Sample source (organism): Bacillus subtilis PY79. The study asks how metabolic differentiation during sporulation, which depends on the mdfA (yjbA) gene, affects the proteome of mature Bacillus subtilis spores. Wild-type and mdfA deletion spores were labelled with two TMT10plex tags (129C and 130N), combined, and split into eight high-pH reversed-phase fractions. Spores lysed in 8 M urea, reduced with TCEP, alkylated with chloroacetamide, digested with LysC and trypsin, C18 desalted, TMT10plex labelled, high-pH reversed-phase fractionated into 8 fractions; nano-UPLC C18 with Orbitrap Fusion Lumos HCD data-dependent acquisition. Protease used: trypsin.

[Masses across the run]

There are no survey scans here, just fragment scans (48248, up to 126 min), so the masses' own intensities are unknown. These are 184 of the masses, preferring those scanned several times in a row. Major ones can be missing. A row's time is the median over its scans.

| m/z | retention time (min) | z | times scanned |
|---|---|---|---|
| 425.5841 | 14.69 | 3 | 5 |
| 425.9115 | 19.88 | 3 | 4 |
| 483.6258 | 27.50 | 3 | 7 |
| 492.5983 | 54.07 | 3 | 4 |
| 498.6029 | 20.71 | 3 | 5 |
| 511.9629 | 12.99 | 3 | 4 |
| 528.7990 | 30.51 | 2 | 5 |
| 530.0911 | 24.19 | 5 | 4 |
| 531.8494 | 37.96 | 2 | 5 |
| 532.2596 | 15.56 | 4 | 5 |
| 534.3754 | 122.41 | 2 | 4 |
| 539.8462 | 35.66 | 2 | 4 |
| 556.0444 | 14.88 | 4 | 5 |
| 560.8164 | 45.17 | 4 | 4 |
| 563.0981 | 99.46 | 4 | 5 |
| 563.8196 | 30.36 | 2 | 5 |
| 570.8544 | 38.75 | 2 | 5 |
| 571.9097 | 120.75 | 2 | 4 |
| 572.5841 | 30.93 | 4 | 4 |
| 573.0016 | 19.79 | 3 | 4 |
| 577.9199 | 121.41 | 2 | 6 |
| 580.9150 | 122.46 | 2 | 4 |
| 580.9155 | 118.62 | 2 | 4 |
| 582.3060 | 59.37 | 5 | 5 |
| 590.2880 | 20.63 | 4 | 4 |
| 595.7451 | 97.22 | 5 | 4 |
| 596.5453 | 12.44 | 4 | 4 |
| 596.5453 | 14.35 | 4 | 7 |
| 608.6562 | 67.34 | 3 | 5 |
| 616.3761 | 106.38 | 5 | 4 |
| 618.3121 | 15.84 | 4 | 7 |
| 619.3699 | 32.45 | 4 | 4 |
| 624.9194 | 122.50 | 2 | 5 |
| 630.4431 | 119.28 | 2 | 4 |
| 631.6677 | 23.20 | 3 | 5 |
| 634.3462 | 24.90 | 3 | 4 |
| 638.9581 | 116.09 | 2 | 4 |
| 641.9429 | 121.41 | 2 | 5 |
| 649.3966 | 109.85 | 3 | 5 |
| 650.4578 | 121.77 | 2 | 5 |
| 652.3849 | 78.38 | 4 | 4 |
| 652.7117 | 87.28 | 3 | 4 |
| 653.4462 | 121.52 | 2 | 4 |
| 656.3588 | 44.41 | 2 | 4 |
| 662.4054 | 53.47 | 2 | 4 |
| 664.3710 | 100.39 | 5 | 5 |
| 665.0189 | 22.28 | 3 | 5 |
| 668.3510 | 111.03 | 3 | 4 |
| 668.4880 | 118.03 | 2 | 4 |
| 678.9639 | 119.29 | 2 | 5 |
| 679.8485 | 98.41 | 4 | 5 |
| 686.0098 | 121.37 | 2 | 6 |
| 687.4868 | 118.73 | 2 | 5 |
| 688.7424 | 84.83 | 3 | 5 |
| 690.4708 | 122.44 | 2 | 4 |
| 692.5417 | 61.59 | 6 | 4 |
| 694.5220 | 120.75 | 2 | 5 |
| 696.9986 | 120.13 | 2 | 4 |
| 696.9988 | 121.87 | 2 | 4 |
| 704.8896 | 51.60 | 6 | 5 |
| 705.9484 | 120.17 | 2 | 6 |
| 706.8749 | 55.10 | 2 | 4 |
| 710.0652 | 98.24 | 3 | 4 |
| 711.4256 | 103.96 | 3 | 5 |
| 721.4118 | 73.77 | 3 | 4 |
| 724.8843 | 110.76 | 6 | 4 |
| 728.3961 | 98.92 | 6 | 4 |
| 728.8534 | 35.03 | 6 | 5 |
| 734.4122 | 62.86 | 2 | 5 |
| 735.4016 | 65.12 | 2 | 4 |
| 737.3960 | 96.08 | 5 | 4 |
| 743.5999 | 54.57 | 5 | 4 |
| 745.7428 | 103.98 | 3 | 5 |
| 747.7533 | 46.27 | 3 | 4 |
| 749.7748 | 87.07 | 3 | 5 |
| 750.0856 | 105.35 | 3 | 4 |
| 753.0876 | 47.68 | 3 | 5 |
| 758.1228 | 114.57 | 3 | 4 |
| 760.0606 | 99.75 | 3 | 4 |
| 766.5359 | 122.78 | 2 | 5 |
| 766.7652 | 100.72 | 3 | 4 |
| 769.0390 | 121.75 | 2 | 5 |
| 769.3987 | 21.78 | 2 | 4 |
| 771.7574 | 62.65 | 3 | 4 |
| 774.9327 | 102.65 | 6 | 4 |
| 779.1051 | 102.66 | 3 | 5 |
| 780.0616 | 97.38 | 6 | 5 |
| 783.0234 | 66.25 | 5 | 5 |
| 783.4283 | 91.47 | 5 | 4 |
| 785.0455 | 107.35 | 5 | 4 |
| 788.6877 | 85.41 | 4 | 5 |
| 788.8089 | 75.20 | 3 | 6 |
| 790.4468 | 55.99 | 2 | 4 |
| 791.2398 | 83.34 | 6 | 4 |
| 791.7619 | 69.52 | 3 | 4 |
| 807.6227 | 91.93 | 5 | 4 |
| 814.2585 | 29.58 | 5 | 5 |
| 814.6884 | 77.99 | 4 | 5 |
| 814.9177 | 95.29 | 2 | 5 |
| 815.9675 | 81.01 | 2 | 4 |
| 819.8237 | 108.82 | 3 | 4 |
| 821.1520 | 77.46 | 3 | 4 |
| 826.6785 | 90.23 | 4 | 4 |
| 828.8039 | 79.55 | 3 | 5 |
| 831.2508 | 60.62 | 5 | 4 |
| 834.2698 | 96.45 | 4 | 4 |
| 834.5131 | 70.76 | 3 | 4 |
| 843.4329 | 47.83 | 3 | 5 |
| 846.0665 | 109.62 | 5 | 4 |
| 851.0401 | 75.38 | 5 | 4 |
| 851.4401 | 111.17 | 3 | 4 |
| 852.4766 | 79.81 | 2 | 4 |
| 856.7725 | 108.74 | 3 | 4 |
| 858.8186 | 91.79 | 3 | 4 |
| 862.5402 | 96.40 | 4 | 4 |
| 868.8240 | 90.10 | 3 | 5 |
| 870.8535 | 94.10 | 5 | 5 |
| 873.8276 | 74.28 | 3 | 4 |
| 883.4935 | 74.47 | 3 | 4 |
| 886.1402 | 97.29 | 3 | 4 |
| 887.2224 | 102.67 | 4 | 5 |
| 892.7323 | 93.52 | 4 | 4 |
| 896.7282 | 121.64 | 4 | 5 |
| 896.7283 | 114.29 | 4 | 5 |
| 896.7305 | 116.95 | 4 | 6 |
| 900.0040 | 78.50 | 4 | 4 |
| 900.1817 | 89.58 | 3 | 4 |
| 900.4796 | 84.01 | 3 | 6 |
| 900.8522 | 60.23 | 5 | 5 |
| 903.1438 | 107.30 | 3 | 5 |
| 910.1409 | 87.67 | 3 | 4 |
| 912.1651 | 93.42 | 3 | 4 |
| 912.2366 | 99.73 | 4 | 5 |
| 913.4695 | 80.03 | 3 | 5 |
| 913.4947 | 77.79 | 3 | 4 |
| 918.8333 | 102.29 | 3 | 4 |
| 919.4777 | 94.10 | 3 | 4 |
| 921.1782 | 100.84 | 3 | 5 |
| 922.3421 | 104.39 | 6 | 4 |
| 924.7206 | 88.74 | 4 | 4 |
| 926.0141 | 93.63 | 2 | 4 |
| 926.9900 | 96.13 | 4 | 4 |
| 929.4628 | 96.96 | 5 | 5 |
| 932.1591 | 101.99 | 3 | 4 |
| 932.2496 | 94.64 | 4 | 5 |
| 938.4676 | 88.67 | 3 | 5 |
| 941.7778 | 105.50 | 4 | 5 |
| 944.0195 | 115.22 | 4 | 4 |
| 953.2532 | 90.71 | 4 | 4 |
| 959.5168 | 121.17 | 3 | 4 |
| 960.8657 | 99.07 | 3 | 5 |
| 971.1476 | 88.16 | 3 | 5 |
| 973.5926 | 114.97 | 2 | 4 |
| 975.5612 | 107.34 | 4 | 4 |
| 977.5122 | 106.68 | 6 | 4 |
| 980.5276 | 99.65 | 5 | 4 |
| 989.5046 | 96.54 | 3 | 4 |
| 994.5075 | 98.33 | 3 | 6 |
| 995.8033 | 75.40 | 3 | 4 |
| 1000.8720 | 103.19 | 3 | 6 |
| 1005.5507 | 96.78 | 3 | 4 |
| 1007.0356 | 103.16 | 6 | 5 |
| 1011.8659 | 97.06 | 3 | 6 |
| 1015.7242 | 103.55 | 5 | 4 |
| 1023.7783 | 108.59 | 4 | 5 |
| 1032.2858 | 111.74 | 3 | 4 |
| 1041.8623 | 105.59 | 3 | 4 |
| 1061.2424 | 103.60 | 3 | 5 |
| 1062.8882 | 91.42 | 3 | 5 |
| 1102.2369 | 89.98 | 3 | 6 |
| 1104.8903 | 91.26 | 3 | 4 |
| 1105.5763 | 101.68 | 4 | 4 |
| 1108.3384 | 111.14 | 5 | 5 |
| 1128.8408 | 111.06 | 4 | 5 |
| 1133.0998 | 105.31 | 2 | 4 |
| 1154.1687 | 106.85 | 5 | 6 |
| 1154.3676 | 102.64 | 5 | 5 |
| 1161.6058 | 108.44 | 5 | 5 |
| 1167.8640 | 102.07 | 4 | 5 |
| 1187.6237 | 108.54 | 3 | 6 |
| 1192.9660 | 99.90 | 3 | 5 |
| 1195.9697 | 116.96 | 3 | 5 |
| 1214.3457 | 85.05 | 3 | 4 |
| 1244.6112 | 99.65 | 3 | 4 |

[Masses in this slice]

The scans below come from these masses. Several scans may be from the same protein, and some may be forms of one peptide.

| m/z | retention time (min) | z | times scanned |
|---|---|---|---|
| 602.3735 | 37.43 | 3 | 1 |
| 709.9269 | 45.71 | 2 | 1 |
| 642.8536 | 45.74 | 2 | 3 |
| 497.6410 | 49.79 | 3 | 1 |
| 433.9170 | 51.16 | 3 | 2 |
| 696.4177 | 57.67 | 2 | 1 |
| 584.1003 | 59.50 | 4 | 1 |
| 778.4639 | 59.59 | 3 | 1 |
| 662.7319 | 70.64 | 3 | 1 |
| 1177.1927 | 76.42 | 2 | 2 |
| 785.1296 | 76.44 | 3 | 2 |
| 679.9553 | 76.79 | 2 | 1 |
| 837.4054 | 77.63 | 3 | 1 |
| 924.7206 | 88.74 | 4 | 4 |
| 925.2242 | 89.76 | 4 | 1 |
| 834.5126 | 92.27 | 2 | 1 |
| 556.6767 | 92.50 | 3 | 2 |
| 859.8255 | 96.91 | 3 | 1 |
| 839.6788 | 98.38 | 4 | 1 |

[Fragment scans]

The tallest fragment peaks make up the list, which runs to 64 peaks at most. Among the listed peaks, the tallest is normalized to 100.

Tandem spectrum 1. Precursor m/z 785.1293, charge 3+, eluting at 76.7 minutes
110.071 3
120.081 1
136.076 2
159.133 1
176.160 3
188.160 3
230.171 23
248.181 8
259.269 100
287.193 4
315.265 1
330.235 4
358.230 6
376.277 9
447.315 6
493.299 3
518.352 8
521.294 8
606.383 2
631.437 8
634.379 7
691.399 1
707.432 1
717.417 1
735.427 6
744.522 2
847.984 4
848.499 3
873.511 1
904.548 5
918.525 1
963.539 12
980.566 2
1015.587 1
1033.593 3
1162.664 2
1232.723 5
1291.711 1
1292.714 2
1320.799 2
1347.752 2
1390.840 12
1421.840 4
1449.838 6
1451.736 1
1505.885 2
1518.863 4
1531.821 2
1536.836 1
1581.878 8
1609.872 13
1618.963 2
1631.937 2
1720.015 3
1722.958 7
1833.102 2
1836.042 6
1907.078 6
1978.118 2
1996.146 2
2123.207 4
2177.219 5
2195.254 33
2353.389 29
Matched peaks:
376.277 y1
447.315 y2
518.352 y3
631.437 y4
744.522 y5
904.548 y6
1033.593 y7
1505.885 y9
1618.963 y10
1720.015 y11
1833.102 y12
1996.146 y13
287.193 b1
358.230 b2
521.294 b3
634.379 b4
735.427 b5
963.539 b7
1320.799 b8
1449.838 b9
1609.872 b10
1722.958 b11
1836.042 b12
918.525 b12^2+
1907.078 b13
1978.118 b14
1015.587 y7-18
717.417 b5-18
330.235 a2
493.299 a3
606.383 a4
707.432 a5
1421.840 a9
1581.878 a10
2353.389 precursor
136.076 imm Y
230.171 whole tag
Suggested sequence: [TMT6plex]-GAYLTLDK[TMT6plex]EC[Carbamidomethyl]ILAAK[TMT6plex]
Confidence: 99%
Close rivals: nothing close

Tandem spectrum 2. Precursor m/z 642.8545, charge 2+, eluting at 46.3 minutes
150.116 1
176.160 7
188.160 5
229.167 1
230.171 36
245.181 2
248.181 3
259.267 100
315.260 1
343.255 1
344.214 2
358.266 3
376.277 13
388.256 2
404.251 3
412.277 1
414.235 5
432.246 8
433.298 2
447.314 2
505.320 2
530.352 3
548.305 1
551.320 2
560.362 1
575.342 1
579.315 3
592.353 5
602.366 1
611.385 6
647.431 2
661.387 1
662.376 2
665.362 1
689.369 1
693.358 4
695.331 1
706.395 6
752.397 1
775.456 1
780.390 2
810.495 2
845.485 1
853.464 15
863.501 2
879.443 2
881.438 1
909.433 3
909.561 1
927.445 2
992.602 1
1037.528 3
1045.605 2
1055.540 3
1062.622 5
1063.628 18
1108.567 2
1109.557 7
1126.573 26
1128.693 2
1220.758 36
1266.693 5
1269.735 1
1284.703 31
Matched peaks: no assignments
Suggested sequence: unidentified

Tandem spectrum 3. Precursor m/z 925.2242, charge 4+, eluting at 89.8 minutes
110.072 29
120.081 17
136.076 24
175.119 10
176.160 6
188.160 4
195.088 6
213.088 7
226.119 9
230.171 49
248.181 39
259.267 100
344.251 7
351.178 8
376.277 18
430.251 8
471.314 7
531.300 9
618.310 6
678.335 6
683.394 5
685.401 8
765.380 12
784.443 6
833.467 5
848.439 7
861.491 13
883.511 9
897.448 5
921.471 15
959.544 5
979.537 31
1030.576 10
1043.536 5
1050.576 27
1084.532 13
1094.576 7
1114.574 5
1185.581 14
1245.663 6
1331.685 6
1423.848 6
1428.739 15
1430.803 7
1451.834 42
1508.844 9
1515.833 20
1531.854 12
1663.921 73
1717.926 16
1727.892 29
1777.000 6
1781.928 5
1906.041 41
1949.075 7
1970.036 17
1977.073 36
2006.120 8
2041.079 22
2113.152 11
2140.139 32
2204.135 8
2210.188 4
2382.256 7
Matched peaks:
175.119 y1
1043.536 y8
1114.574 y9
430.251 b2
531.300 b3
678.335 b4
1515.833 b9
685.401 y6-64
979.537 y8-64
1050.576 y9-64
1331.685 y12-64
1428.739 y23-17^2+
848.439 b6-64
1451.834 b9-64
1094.576 b15-18^2+
110.072 imm H
120.081 imm F
136.076 imm Y
230.171 whole tag
Suggested sequence: [TMT6plex]-AETM[Oxidation]FSVFK[TMT6plex]LDIDAYPSGHAFFM[Oxidation]QSVLR
Confidence: 90%
Close rivals: nothing close
Looks chimeric with: [TMT6plex]-DSWFVGYTPQYTAAVWTGM[Oxidation]GENEAGK[TMT6plex]K[TMT6plex] (4+), giving y1 376.277, b3 618.310, b4 765.380, b6 921.471, b7 1084.532, b8 1185.581, y12 1781.928

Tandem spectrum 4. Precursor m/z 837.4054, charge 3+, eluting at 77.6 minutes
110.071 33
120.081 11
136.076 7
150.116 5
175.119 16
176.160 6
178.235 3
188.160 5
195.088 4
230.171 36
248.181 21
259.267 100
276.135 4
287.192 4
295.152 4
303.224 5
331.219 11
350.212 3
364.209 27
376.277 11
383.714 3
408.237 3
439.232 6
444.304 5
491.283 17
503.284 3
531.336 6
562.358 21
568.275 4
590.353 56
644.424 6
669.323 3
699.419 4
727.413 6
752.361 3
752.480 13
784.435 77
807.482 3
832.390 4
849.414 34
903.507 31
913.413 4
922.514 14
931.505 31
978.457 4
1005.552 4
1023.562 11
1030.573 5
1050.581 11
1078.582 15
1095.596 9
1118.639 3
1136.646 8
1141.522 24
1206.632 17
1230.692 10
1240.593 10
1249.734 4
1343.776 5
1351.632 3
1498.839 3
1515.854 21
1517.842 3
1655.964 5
Matched peaks:
175.119 y1
439.232 y3
568.275 y4
669.323 y5
913.413 y7
287.192 b1
491.283 b3
590.353 b4
727.413 b5
364.209 b5^2+
784.435 b6
931.505 b7
1078.582 b8
1206.632 b9
752.361 y6-64
849.414 y7-64
978.457 y8-64
1141.522 y9-64
1240.593 y10-64
383.714 b6-18^2+
562.358 a4
699.419 a5
903.507 a7
1050.581 a8
110.071 imm H
120.081 imm F
136.076 imm Y
230.171 whole tag
Suggested sequence: [TMT6plex]-GFGVHGFFQVYEPM[Oxidation]TEYTR
Confidence: 98%
Close rivals: nothing close
Looks chimeric with: [TMT6plex]-TISLYDTIILHR (2+), giving b2 444.304, b3 531.336, b4 644.424, y6 752.480, b5 807.482, b6 922.514, b7 1023.562, y8 1030.573, b8 1136.646, y10 1230.692, b9 1249.734, y11 1343.776

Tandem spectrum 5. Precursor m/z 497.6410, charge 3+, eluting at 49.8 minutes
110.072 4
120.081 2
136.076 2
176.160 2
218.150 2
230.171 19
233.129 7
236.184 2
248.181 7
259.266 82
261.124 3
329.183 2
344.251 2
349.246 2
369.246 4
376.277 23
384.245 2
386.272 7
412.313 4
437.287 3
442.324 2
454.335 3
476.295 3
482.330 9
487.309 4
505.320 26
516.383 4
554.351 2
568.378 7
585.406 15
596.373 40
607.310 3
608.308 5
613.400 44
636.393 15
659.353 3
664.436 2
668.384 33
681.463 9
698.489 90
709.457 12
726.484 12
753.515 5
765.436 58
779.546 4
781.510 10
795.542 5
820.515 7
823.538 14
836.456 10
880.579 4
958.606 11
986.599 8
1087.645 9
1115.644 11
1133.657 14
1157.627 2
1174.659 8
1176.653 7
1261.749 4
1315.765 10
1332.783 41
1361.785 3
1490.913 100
Matched peaks:
376.277 y1
505.320 y2
668.384 y3
765.436 y4
386.272 b1
613.400 b3
726.484 b4
823.538 b5
986.599 b6
1115.644 b7
487.309 y2-18
1087.645 y7-18
482.330 b2-17
596.373 b3-17
709.457 b4-17
585.406 a3
698.489 a4
795.542 a5
958.606 a6
1490.913 precursor
136.076 imm Y
230.171 whole tag
Suggested sequence: [TMT6plex]-RINIPYEK[TMT6plex]
Confidence: 99%
Close rivals: nothing close

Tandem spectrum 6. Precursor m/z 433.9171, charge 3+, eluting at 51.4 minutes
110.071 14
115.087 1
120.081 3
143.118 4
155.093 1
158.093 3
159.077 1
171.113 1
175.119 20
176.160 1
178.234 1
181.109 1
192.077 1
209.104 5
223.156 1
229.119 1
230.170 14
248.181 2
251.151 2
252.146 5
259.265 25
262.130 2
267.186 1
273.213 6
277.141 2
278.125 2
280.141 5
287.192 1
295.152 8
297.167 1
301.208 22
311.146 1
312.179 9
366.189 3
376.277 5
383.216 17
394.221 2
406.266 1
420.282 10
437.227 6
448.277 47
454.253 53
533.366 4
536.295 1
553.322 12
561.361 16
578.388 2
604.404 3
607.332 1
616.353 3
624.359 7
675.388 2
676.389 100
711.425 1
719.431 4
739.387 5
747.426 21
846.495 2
Matched peaks:
175.119 y1
312.179 y2
383.216 y3
454.253 y4
553.322 y5
624.359 y6
739.387 y7
301.208 b1
448.277 b2
561.361 b3
676.389 b4
747.426 b5
846.495 b6
158.093 y1-17
295.152 y2-17
366.189 y3-17
437.227 y4-17
536.295 y5-17
607.332 y6-17
273.213 a1
420.282 a2
533.366 a3
719.431 a5
143.118 int(AV-28)
171.113 int(AV)
181.109 int(AH-28)
209.104 int(AH)
229.119 int(ID)
280.141 int(AAH)
110.071 imm H
120.081 imm F
230.170 whole tag
Suggested sequence: [TMT6plex]-AFIDAVAAHR
Confidence: 99%
Close rivals: nothing close

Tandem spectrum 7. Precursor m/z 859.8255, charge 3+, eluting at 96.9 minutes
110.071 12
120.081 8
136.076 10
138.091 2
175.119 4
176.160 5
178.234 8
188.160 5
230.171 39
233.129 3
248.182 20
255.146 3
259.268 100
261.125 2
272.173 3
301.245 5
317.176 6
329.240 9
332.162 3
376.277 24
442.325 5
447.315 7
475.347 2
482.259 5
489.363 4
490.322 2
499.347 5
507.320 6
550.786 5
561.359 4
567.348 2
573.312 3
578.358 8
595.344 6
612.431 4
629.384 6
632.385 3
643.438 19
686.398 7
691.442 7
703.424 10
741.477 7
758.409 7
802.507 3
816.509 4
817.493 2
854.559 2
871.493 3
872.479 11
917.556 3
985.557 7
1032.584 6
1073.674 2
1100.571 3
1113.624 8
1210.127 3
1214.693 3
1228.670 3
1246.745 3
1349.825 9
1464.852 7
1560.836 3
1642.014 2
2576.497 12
Matched peaks:
175.119 y1
272.173 y2
629.384 y5
1073.674 y7
1349.825 y9
1464.852 y10
329.240 b1
442.325 b2
499.347 b3
612.431 b4
741.477 b5
854.559 b6
1228.670 b10
255.146 y2-17
301.245 a1
120.081 imm F
136.076 imm Y
230.171 whole tag
Suggested sequence: [TMT6plex]-VLGLELGSN[Deamidated]DYISK[TMT6plex]PFLPR
Confidence: 95%
Close rivals: nothing close

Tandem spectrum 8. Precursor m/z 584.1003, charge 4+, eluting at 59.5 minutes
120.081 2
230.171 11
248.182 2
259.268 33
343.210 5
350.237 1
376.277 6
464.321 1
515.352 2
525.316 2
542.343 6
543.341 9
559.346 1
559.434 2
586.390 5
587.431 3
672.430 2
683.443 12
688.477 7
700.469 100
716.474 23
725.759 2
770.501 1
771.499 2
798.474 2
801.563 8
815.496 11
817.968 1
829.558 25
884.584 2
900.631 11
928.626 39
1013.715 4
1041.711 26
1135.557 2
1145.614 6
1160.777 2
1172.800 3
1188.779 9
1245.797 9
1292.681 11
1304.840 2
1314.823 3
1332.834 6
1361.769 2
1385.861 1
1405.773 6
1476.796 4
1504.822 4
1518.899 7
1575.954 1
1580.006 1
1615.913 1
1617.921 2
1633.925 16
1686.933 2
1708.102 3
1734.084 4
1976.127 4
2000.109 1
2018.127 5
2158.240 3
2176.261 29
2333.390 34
Matched peaks:
376.277 y1
700.469 y4
815.496 y5
1145.614 y9
1292.681 y10
1405.773 y11
1617.921 y13
587.431 b1
716.474 b2
829.558 b3
928.626 b4
1041.711 b5
1188.779 b6
1245.797 b7
1332.834 b8
1518.899 b10
1633.925 b11
515.352 y2-17
586.390 y3-17
683.443 y4-17
798.474 y5-17
1314.823 b8-18
1385.861 b9-18
1615.913 b11-18
559.434 a1
688.477 a2
801.563 a3
900.631 a4
1013.715 a5
1160.777 a6
1304.840 a8
2333.390 precursor
120.081 imm F
230.171 whole tag
Suggested sequence: [TMT6plex]-K[TMT6plex]EIVIFGSADDPARK[TMT6plex]
Confidence: 99%
Close rivals: nothing close

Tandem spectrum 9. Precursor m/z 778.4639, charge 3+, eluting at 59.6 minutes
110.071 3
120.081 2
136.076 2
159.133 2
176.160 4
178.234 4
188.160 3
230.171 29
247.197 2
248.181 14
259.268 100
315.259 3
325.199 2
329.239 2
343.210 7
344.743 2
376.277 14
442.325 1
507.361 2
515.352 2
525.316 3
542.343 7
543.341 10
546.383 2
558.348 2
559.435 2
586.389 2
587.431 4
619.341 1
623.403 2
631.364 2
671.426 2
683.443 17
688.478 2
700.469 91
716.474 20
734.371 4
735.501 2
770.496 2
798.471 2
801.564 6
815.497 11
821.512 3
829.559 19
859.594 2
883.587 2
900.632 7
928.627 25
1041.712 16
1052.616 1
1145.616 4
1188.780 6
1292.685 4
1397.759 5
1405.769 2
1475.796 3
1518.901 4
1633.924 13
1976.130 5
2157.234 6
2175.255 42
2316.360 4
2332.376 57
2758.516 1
The same neutral mass as scan 8, in a different charge state and at about the same time. Shared peaks include that scan's b10, b11, y1, y4, y5, y9, y10 and y11.
Matched peaks:
376.277 y1
700.469 y4
815.497 y5
1145.616 y9
1292.685 y10
1405.769 y11
587.431 b1
716.474 b2
829.559 b3
928.627 b4
1041.712 b5
1188.780 b6
623.403 b7^2+
1518.901 b10
1633.924 b11
515.352 y2-17
586.389 y3-17
683.443 y4-17
798.471 y5-17
559.435 a1
688.478 a2
801.564 a3
900.632 a4
325.199 int(PAR)
120.081 imm F
230.171 whole tag
Suggested sequence: [TMT6plex]-K[TMT6plex]EIVIFGSADDPARK[TMT6plex]
Confidence: 99%
Close rivals: nothing close

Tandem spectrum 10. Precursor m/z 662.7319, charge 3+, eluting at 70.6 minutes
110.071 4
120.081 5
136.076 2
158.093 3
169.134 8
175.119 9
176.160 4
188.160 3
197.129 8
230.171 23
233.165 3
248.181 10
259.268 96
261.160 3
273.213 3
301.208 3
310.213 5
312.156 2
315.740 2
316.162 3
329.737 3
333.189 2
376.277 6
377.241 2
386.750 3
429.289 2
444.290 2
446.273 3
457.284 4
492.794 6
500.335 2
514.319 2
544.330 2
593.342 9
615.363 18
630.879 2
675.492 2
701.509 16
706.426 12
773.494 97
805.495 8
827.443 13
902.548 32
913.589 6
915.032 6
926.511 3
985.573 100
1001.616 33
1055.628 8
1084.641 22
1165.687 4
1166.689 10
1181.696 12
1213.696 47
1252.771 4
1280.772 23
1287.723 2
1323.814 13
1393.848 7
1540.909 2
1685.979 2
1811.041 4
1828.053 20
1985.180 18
Matched peaks:
175.119 y1
333.189 y3
446.273 y4
593.342 y5
706.426 y6
805.495 y7
902.548 y8
1001.616 y9
1213.696 y11
1685.979 y13
301.208 b1
329.737 b2^2+
773.494 b3
985.573 b5
1084.641 b6
1181.696 b7
1280.772 b8
1393.848 b9
1540.909 b10
158.093 y1-17
316.162 y3-17
492.794 y9-17^2+
273.213 a1
1252.771 a8
169.134 int(VP-28)
197.129 int(VP)
233.165 int(IF-28)
261.160 int(IF)
310.213 int(PVI)
312.156 int(PDV)
457.284 int(PVIF)
120.081 imm F
230.171 whole tag
Suggested sequence: [TMT6plex]-AK[TMT6plex]DPDVPVIFISAR
Confidence: 99%
Close rivals: nothing close

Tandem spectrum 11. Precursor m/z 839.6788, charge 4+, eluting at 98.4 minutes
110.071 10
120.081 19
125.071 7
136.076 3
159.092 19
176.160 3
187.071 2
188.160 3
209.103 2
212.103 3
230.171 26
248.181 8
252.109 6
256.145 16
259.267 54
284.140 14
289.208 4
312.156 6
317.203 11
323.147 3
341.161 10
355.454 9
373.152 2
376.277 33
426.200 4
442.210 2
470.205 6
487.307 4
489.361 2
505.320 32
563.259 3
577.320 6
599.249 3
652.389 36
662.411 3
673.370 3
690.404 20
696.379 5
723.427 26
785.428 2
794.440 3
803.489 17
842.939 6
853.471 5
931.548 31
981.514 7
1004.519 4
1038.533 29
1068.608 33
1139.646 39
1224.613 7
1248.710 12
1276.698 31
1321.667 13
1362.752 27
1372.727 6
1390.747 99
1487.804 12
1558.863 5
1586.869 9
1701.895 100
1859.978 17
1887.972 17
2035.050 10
Matched peaks:
376.277 y1
505.320 y2
652.389 y3
723.427 y4
981.514 y6
1038.533 y7
1224.613 y8
1321.667 y9
317.203 b1
577.320 b3
690.404 b4
803.489 b5
931.548 b6
1068.608 b7
1139.646 b8
1276.698 b9
1390.747 b10
1487.804 b11
1586.869 b12
1701.895 b13
1887.972 b14
2035.050 b15
487.307 y2-18
1372.727 b10-18
785.428 b12-17^2+
842.939 b13-17^2+
289.208 a1
662.411 a4
1248.710 a9
1362.752 a10
1859.978 a14
187.071 int(GE)
209.103 int(HA)
212.103 int(NP)
252.109 int(HN)
256.145 int(PW-28)
284.140 int(PW)
312.156 int(PVD)
323.147 int(AHN)
341.161 int(PWG)
373.152 int(WGE)
426.200 int(NPVD)
470.205 int(PWGE)
599.249 int(PWGEE)
110.071 imm H
120.081 imm F
136.076 imm Y
159.092 imm W
230.171 whole tag
Suggested sequence: [TMT6plex]-SPYLLQHAHNPVDWFPWGEEAFEK[TMT6plex]
Confidence: 99%
Close rivals: nothing close

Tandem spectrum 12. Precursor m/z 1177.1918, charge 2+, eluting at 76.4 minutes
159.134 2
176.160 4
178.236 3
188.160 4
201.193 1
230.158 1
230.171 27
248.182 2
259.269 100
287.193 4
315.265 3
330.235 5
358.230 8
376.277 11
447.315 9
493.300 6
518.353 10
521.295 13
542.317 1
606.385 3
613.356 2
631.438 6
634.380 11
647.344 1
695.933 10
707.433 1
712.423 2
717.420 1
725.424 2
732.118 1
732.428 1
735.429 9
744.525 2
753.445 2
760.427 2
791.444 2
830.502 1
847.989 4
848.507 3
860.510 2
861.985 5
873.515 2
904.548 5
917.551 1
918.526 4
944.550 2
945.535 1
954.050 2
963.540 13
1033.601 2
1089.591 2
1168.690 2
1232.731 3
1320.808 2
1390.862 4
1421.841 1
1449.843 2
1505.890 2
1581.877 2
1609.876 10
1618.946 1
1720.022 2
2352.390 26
The same neutral mass as scan 1, in a different charge state and at about the same time. Recurring here: that scan's y2, y3, y4, y5, y6, y7, y9 and y11.
Matched peaks:
376.277 y1
447.315 y2
518.353 y3
631.438 y4
744.525 y5
904.548 y6
1033.601 y7
1390.862 y8
695.933 y8^2+
1505.890 y9
753.445 y9^2+
1720.022 y11
860.510 y11^2+
287.193 b1
358.230 b2
521.295 b3
634.380 b4
735.429 b5
848.507 b6
963.540 b7
1320.808 b8
1449.843 b9
725.424 b9^2+
1609.876 b10
861.985 b11^2+
918.526 b12^2+
954.050 b13^2+
717.420 b5-18
830.502 b6-18
945.535 b7-18
330.235 a2
493.300 a3
606.385 a4
707.433 a5
1421.841 a9
1581.877 a10
1168.690 precursor-17^2+
647.344 int(K[TMT6plex]EC[Carbamidomethyl])
760.427 int(K[TMT6plex]EC[Carbamidomethyl]I)
230.171 whole tag
Suggested sequence: [TMT6plex]-GAYLTLDK[TMT6plex]EC[Carbamidomethyl]ILAAK[TMT6plex]
Confidence: 99%
Close rivals: nothing close

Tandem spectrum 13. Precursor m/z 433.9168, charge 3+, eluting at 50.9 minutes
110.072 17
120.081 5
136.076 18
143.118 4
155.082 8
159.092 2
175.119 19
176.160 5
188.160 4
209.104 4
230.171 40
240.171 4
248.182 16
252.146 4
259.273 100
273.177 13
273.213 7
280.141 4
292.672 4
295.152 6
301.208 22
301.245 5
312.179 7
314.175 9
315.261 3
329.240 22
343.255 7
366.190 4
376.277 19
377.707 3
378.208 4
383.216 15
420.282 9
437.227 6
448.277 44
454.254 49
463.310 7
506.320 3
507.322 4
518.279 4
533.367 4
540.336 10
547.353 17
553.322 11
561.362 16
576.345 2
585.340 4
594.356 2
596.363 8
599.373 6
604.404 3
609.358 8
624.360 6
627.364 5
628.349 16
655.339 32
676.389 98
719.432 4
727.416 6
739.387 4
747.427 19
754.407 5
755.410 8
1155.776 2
The same precursor as scan 6. Shared peaks include scan 6's b5, y1, y2, y3, y4, y5, y6 and y7.
Matched peaks:
175.119 y1
312.179 y2
383.216 y3
454.254 y4
553.322 y5
624.360 y6
739.387 y7
301.208 b1
448.277 b2
561.362 b3
676.389 b4
747.427 b5
295.152 y2-17
366.190 y3-17
437.227 y4-17
273.213 a1
420.282 a2
533.367 a3
719.432 a5
209.104 int(AH)
280.141 int(AAH)
110.072 imm H
120.081 imm F
230.171 whole tag
Suggested sequence: [TMT6plex]-AFIDAVAAHR
Confidence: 99%
Close rivals: nothing close

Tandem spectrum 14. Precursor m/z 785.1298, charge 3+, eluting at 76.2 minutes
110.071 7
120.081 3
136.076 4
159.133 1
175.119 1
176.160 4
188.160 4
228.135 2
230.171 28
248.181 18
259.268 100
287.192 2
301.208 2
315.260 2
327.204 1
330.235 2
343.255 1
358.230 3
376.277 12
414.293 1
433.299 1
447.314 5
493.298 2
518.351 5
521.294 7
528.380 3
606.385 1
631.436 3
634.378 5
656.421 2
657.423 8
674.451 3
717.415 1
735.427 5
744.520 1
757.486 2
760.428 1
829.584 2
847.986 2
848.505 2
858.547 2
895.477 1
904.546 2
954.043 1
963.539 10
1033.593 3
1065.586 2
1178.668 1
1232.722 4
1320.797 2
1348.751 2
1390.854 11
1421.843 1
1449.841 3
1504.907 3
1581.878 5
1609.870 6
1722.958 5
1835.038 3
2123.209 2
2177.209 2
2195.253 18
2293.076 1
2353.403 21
The same neutral mass as scan 12, at another charge and at about the same time. The peaks in common include that scan's y1, y2, y3, y4, y5, y6, y7 and y8.
Matched peaks:
376.277 y1
447.314 y2
518.351 y3
631.436 y4
744.520 y5
904.546 y6
1033.593 y7
1390.854 y8
287.192 b1
358.230 b2
521.294 b3
634.378 b4
735.427 b5
848.505 b6
963.539 b7
1320.797 b8
1449.841 b9
1609.870 b10
1722.958 b11
954.043 b13^2+
717.415 b5-18
330.235 a2
493.298 a3
606.385 a4
1421.843 a9
1581.878 a10
760.428 int(K[TMT6plex]EC[Carbamidomethyl]I)
136.076 imm Y
230.171 whole tag
Suggested sequence: [TMT6plex]-GAYLTLDK[TMT6plex]EC[Carbamidomethyl]ILAAK[TMT6plex]
Confidence: 99%
Close rivals: nothing close

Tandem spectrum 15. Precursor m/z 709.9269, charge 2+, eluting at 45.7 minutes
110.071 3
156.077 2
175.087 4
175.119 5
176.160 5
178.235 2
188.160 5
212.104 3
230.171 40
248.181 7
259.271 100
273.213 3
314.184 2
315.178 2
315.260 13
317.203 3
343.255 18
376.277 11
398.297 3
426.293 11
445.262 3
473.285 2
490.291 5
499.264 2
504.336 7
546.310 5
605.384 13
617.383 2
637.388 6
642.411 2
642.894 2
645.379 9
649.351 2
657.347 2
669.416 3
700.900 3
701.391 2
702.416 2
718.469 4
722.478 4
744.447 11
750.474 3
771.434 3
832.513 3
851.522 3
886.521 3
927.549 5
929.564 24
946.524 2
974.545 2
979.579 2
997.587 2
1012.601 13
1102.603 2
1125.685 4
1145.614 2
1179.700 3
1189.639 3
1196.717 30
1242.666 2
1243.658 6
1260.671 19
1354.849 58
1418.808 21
Matched peaks:
376.277 y1
504.336 y2
605.384 y3
718.469 y4
832.513 y5
929.564 y6
343.255 b1
490.291 b2
701.391 b4
1012.601 y7-64
426.293 b2-64
637.388 b4-64
750.474 b5-64
851.522 b6-64
979.579 b7-64
315.260 a1
230.171 whole tag
Suggested sequence: [TMT6plex]-LM[Oxidation]PNITQK[TMT6plex]
Confidence: 99%
Close rivals: nothing close

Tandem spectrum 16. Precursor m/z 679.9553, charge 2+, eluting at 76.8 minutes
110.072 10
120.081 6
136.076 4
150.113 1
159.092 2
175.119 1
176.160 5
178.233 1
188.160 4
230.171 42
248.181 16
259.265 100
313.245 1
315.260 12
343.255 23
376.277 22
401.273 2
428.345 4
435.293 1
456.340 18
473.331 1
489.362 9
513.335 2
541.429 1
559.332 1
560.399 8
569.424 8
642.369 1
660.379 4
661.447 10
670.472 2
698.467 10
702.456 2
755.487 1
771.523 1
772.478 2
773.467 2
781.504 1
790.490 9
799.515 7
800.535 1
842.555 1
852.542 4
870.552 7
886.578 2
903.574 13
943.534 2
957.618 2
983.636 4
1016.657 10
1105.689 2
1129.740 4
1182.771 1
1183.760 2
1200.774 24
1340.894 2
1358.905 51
Matched peaks:
376.277 y1
489.362 y2
560.399 y3
661.447 y4
790.490 y5
903.574 y6
1016.657 y7
343.255 b1
456.340 b2
569.424 b3
698.467 b4
799.515 b5
870.552 b6
983.636 b7
772.478 y5-18
773.467 y5-17
781.504 b5-18
852.542 b6-18
315.260 a1
428.345 a2
541.429 a3
670.472 a4
771.523 a5
842.555 a6
1358.905 precursor
230.171 whole tag
Suggested sequence: [TMT6plex]-LIIETALK[TMT6plex]
Confidence: 99%
Close rivals: nothing close

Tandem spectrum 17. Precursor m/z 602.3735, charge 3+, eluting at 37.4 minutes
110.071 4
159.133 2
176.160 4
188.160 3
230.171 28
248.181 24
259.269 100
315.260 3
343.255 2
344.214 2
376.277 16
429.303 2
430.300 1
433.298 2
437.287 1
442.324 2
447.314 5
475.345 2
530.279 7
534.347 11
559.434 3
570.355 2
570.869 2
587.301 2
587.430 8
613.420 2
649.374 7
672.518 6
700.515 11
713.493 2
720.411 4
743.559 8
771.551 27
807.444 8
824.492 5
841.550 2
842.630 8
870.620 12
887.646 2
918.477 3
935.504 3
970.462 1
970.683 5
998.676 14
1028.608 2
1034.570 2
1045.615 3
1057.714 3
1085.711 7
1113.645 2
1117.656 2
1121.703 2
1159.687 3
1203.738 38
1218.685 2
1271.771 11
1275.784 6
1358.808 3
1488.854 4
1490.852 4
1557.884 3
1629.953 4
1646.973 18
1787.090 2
Matched peaks:
376.277 y1
447.314 y2
534.347 y3
649.374 y4
720.411 y5
807.444 y6
935.504 y7
1034.570 y8
1218.685 y10
587.430 b1
700.515 b2
771.551 b3
870.620 b4
998.676 b5
1085.711 b6
1271.771 b8
1358.808 b9
429.303 y2-18
918.477 y7-17
559.434 a1
672.518 a2
743.559 a3
842.630 a4
970.683 a5
1057.714 a6
230.171 whole tag
Suggested sequence: [TMT6plex]-K[TMT6plex]LAVQSADSAK[TMT6plex]
Confidence: 99%
Close rivals: nothing close

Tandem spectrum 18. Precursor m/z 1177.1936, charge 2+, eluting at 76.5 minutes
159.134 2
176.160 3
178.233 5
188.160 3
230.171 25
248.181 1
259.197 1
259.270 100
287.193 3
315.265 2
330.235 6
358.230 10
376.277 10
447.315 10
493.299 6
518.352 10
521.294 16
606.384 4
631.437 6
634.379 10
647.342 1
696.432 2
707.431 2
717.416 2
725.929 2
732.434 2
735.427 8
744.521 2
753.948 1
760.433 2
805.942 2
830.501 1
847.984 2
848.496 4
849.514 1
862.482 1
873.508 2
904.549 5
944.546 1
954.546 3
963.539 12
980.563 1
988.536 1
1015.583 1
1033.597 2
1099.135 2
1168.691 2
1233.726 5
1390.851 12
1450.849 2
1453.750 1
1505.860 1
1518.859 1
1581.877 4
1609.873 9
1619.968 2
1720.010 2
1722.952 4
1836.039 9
The same precursor as scan 12 and at about the same time. Shared peaks include that scan's y2, y3, y4, y5, y6, y7, y8 and y11.
Matched peaks:
376.277 y1
447.315 y2
518.352 y3
631.437 y4
744.521 y5
904.549 y6
1033.597 y7
1390.851 y8
1720.010 y11
287.193 b1
358.230 b2
521.294 b3
634.379 b4
735.427 b5
963.539 b7
1609.873 b10
1722.952 b11
1836.039 b12
1015.583 y7-18
717.416 b5-18
830.501 b6-18
980.563 b14-18^2+
259.197 a1
330.235 a2
493.299 a3
606.384 a4
707.431 a5
1581.877 a10
1168.691 precursor-17^2+
647.342 int(K[TMT6plex]EC[Carbamidomethyl])
230.171 whole tag
Suggested sequence: [TMT6plex]-GAYLTLDK[TMT6plex]EC[Carbamidomethyl]ILAAK[TMT6plex]
Confidence: 99%
Close rivals: nothing close

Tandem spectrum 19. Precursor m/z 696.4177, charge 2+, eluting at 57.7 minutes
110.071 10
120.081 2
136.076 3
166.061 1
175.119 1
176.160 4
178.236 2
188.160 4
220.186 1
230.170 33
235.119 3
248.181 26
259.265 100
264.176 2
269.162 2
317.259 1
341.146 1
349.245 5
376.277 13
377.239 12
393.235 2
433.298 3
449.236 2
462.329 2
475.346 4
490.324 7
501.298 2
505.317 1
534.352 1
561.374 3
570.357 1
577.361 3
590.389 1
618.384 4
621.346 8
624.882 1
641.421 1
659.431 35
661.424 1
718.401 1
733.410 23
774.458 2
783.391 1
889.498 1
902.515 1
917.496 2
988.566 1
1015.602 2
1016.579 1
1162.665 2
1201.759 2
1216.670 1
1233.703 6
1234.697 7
Matched peaks:
376.277 y1
475.346 y2
659.431 y4
774.458 y5
902.515 y6
1015.602 y7
377.239 b1
490.324 b2
618.384 b3
733.410 b4
917.496 b6
641.421 y4-18
349.245 a1
462.329 a2
590.389 a3
889.498 a6
341.146 int(QDP)
120.081 imm F
230.170 whole tag
Suggested sequence: [TMT6plex]-FLQDPSVK[TMT6plex]
Confidence: 99%
Close rivals: nothing close

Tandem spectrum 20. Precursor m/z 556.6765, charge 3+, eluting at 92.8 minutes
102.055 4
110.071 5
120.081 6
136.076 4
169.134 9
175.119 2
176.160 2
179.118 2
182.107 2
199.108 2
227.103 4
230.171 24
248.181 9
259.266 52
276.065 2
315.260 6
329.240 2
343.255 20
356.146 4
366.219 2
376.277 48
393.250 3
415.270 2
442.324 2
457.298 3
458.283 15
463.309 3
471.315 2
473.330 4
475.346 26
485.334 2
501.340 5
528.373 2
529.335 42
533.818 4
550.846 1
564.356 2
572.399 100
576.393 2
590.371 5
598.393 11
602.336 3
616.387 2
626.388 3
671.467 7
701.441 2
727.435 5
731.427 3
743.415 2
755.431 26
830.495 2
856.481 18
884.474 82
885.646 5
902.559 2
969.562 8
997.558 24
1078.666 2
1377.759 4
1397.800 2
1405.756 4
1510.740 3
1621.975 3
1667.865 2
Matched peaks:
376.277 y1
475.346 y2
572.399 y3
671.467 y4
457.298 y6^2+
343.255 b1
529.335 b2
626.388 b3
755.431 b4
884.474 b5
997.558 b6
315.260 a1
501.340 a2
598.393 a3
727.435 a4
856.481 a5
969.562 a6
199.108 int(PE-28)
227.103 int(PE)
356.146 int(PEE)
102.055 imm E
230.171 whole tag
Suggested sequence: [TMT6plex]-LWPEELVPVK[TMT6plex]
Confidence: 99%
Close rivals: nothing close

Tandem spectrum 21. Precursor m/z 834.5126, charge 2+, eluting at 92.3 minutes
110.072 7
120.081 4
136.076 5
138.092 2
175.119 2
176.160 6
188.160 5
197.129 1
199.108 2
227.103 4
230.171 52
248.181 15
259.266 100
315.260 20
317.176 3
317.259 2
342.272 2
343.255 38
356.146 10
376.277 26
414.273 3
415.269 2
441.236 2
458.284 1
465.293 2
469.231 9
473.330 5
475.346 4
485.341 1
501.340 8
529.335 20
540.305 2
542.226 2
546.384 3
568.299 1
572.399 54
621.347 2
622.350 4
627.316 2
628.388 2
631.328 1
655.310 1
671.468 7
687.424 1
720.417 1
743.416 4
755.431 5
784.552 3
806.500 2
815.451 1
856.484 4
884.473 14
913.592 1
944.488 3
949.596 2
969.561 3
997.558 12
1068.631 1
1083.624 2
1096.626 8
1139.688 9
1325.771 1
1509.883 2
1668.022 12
The same neutral mass as scan 20, at another charge and at about the same time. The peaks in common include scan 20's b2, b4, b5, b6, y1, y2, y3 and y4.
Matched peaks:
376.277 y1
475.346 y2
572.399 y3
671.468 y4
784.552 y5
913.592 y6
1139.688 y8
1325.771 y9
343.255 b1
529.335 b2
755.431 b4
884.473 b5
997.558 b6
1096.626 b7
315.260 a1
501.340 a2
856.484 a5
969.561 a6
1068.631 a7
1668.022 precursor
197.129 int(VP)
199.108 int(PE-28)
227.103 int(PE)
356.146 int(PEE)
469.231 int(PEEL)
542.226 int(WPEE)
568.299 int(PEELV)
230.171 whole tag
Suggested sequence: [TMT6plex]-LWPEELVPVK[TMT6plex]
Confidence: 99%
Close rivals: nothing close

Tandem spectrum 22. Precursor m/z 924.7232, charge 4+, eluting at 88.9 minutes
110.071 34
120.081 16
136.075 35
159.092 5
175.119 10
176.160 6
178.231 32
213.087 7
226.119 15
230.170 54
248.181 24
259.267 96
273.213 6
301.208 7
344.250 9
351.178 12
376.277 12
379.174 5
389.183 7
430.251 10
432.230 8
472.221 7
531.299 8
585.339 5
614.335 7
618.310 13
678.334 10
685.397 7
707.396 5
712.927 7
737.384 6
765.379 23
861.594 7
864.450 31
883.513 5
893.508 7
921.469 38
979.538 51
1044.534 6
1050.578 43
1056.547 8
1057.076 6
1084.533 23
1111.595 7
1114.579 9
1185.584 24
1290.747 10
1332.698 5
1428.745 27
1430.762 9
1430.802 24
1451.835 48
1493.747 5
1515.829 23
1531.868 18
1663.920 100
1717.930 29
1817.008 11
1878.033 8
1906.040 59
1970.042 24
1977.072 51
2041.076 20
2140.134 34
Matched peaks:
175.119 y1
1114.579 y9
301.208 b1
430.251 b2
531.299 b3
678.334 b4
1515.829 b9
1970.042 b13
2041.076 b14
585.339 y5-17
685.397 y6-64
979.538 y8-64
1050.578 y9-64
1428.745 y13-64
614.335 b4-64
1451.835 b9-64
1663.920 b11-64
1906.040 b13-64
1977.072 b14-64
2140.134 b15-64
273.213 a1
110.071 imm H
120.081 imm F
136.075 imm Y
230.170 whole tag
Suggested sequence: [TMT6plex]-AETM[Oxidation]FSVFK[TMT6plex]PDIEAYPSGHAFFM[Oxidation]QSVLR
Confidence: 90%
Close rivals: nothing close
Looks chimeric with: [TMT6plex]-DSWFVGYTPQYTAAVWTGM[Oxidation]GENEAGK[TMT6plex]K[TMT6plex] (4+), giving y1 376.277, b2 432.230, b3 618.310, b4 765.379, y4 861.594, b5 864.450, b6 921.469, b7 1084.533, b8 1185.584, y8 1290.747

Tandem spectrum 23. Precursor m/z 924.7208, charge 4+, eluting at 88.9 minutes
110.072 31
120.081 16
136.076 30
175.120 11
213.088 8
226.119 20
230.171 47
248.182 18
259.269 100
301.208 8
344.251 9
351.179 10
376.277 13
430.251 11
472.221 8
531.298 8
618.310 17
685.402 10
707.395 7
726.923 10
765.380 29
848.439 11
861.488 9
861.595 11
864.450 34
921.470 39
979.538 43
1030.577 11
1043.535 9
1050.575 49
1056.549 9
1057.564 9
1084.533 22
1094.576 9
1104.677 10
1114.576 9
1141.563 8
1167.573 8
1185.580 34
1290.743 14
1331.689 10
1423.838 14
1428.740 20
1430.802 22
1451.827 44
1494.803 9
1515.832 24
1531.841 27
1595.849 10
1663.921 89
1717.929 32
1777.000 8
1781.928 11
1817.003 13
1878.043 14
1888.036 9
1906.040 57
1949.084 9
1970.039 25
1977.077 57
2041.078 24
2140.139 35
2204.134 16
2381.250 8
Same precursor as scan 22 and at about the same time. The peaks in common include scan 22's b1, b2, b3, b9, b13, b14, y1 and y9.
Matched peaks:
175.120 y1
1043.535 y8
1114.576 y9
301.208 b1
430.251 b2
531.298 b3
1515.832 b9
1970.039 b13
2041.078 b14
2204.134 b15
685.402 y6-64
979.538 y8-64
1050.575 y9-64
1331.689 y12-64
1428.740 y13-64
848.439 b6-64
1094.576 b8-64
1451.827 b9-64
1595.849 b10-17
1663.921 b11-64
1777.000 b12-64
1906.040 b13-64
1977.077 b14-64
2140.139 b15-64
2381.250 b18-64
110.072 imm H
120.081 imm F
136.076 imm Y
230.171 whole tag
Suggested sequence: [TMT6plex]-AETM[Oxidation]FSVFK[TMT6plex]PDIEAYPSGHAFFM[Oxidation]QSVLR
Confidence: 90%
Close rivals: nothing close
Looks chimeric with: [TMT6plex]-DSWFVGYTPQYTAAVWTGM[Oxidation]GENEAGK[TMT6plex]K[TMT6plex] (4+), giving y1 376.277, b3 618.310, b4 765.380, y4 861.595, b5 864.450, b6 921.470, b7 1084.533, y6 1104.677, b8 1185.580, y8 1290.743, y10 1494.803, y12 1781.928

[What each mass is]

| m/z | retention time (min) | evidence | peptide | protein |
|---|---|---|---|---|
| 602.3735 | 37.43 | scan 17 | [TMT6plex]-K[TMT6plex]LAVQSADSAK[TMT6plex] | mcpA (or a close relative) |
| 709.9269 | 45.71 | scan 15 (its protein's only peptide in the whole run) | [TMT6plex]-LM[Oxidation]PNITQK[TMT6plex] | ytcD (rests on one peptide) |
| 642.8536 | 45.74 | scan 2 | unknown | - |
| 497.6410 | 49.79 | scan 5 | [TMT6plex]-RINIPYEK[TMT6plex] | rimP |
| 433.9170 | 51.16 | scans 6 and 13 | [TMT6plex]-AFIDAVAAHR | katE |
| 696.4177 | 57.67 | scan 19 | [TMT6plex]-FLQDPSVK[TMT6plex] | katE |
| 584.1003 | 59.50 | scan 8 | [TMT6plex]-K[TMT6plex]EIVIFGSADDPARK[TMT6plex] | yyaL |
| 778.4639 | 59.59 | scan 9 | [TMT6plex]-K[TMT6plex]EIVIFGSADDPARK[TMT6plex] | yyaL |
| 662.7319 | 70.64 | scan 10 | [TMT6plex]-AK[TMT6plex]DPDVPVIFISAR | cssR |
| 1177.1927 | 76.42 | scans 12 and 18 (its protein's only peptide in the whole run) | [TMT6plex]-GAYLTLDK[TMT6plex]EC[Carbamidomethyl]ILAAK[TMT6plex] | ylxR (rests on one peptide) |
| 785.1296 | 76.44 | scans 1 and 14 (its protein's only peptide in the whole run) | [TMT6plex]-GAYLTLDK[TMT6plex]EC[Carbamidomethyl]ILAAK[TMT6plex] | ylxR (rests on one peptide) |
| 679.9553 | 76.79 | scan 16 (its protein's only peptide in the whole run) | [TMT6plex]-LIIETALK[TMT6plex] | yuxN (rests on one peptide) |
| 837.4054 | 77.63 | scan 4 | [TMT6plex]-GFGVHGFFQVYEPM[Oxidation]TEYTR | katE |
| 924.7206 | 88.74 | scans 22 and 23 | [TMT6plex]-AETM[Oxidation]FSVFK[TMT6plex]PDIEAYPSGHAFFM[Oxidation]QSVLR | yyaL |
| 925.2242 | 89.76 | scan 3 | [TMT6plex]-AETM[Oxidation]FSVFK[TMT6plex]LDIDAYPSGHAFFM[Oxidation]QSVLR | a variant or close relative of yyaL |
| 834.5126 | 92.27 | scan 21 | [TMT6plex]-LWPEELVPVK[TMT6plex] | katE |
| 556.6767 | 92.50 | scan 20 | [TMT6plex]-LWPEELVPVK[TMT6plex] | katE |
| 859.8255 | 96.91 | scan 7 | [TMT6plex]-VLGLELGSN[Deamidated]DYISK[TMT6plex]PFLPR | cssR |
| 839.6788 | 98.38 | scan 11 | [TMT6plex]-SPYLLQHAHNPVDWFPWGEEAFEK[TMT6plex] | yyaL |

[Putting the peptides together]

- Scans 3, 8, 9, 11, 22 and 23: 4 peptides of Uncharacterized protein YyaL (yyaL, P37512) or of its close relatives.
- Scans 4, 6, 13, 19, 20 and 21: 4 peptides of Catalase-2 (katE, P42234). These scans cover residues 81-99, 102-109, 309-318 and 671-680 of its 686 residues.
- Scans 7 and 10: 2 peptides of Transcriptional regulatory protein CssR (cssR, O32192). These scans cover residues 69-82 and 89-107 of its 225 residues.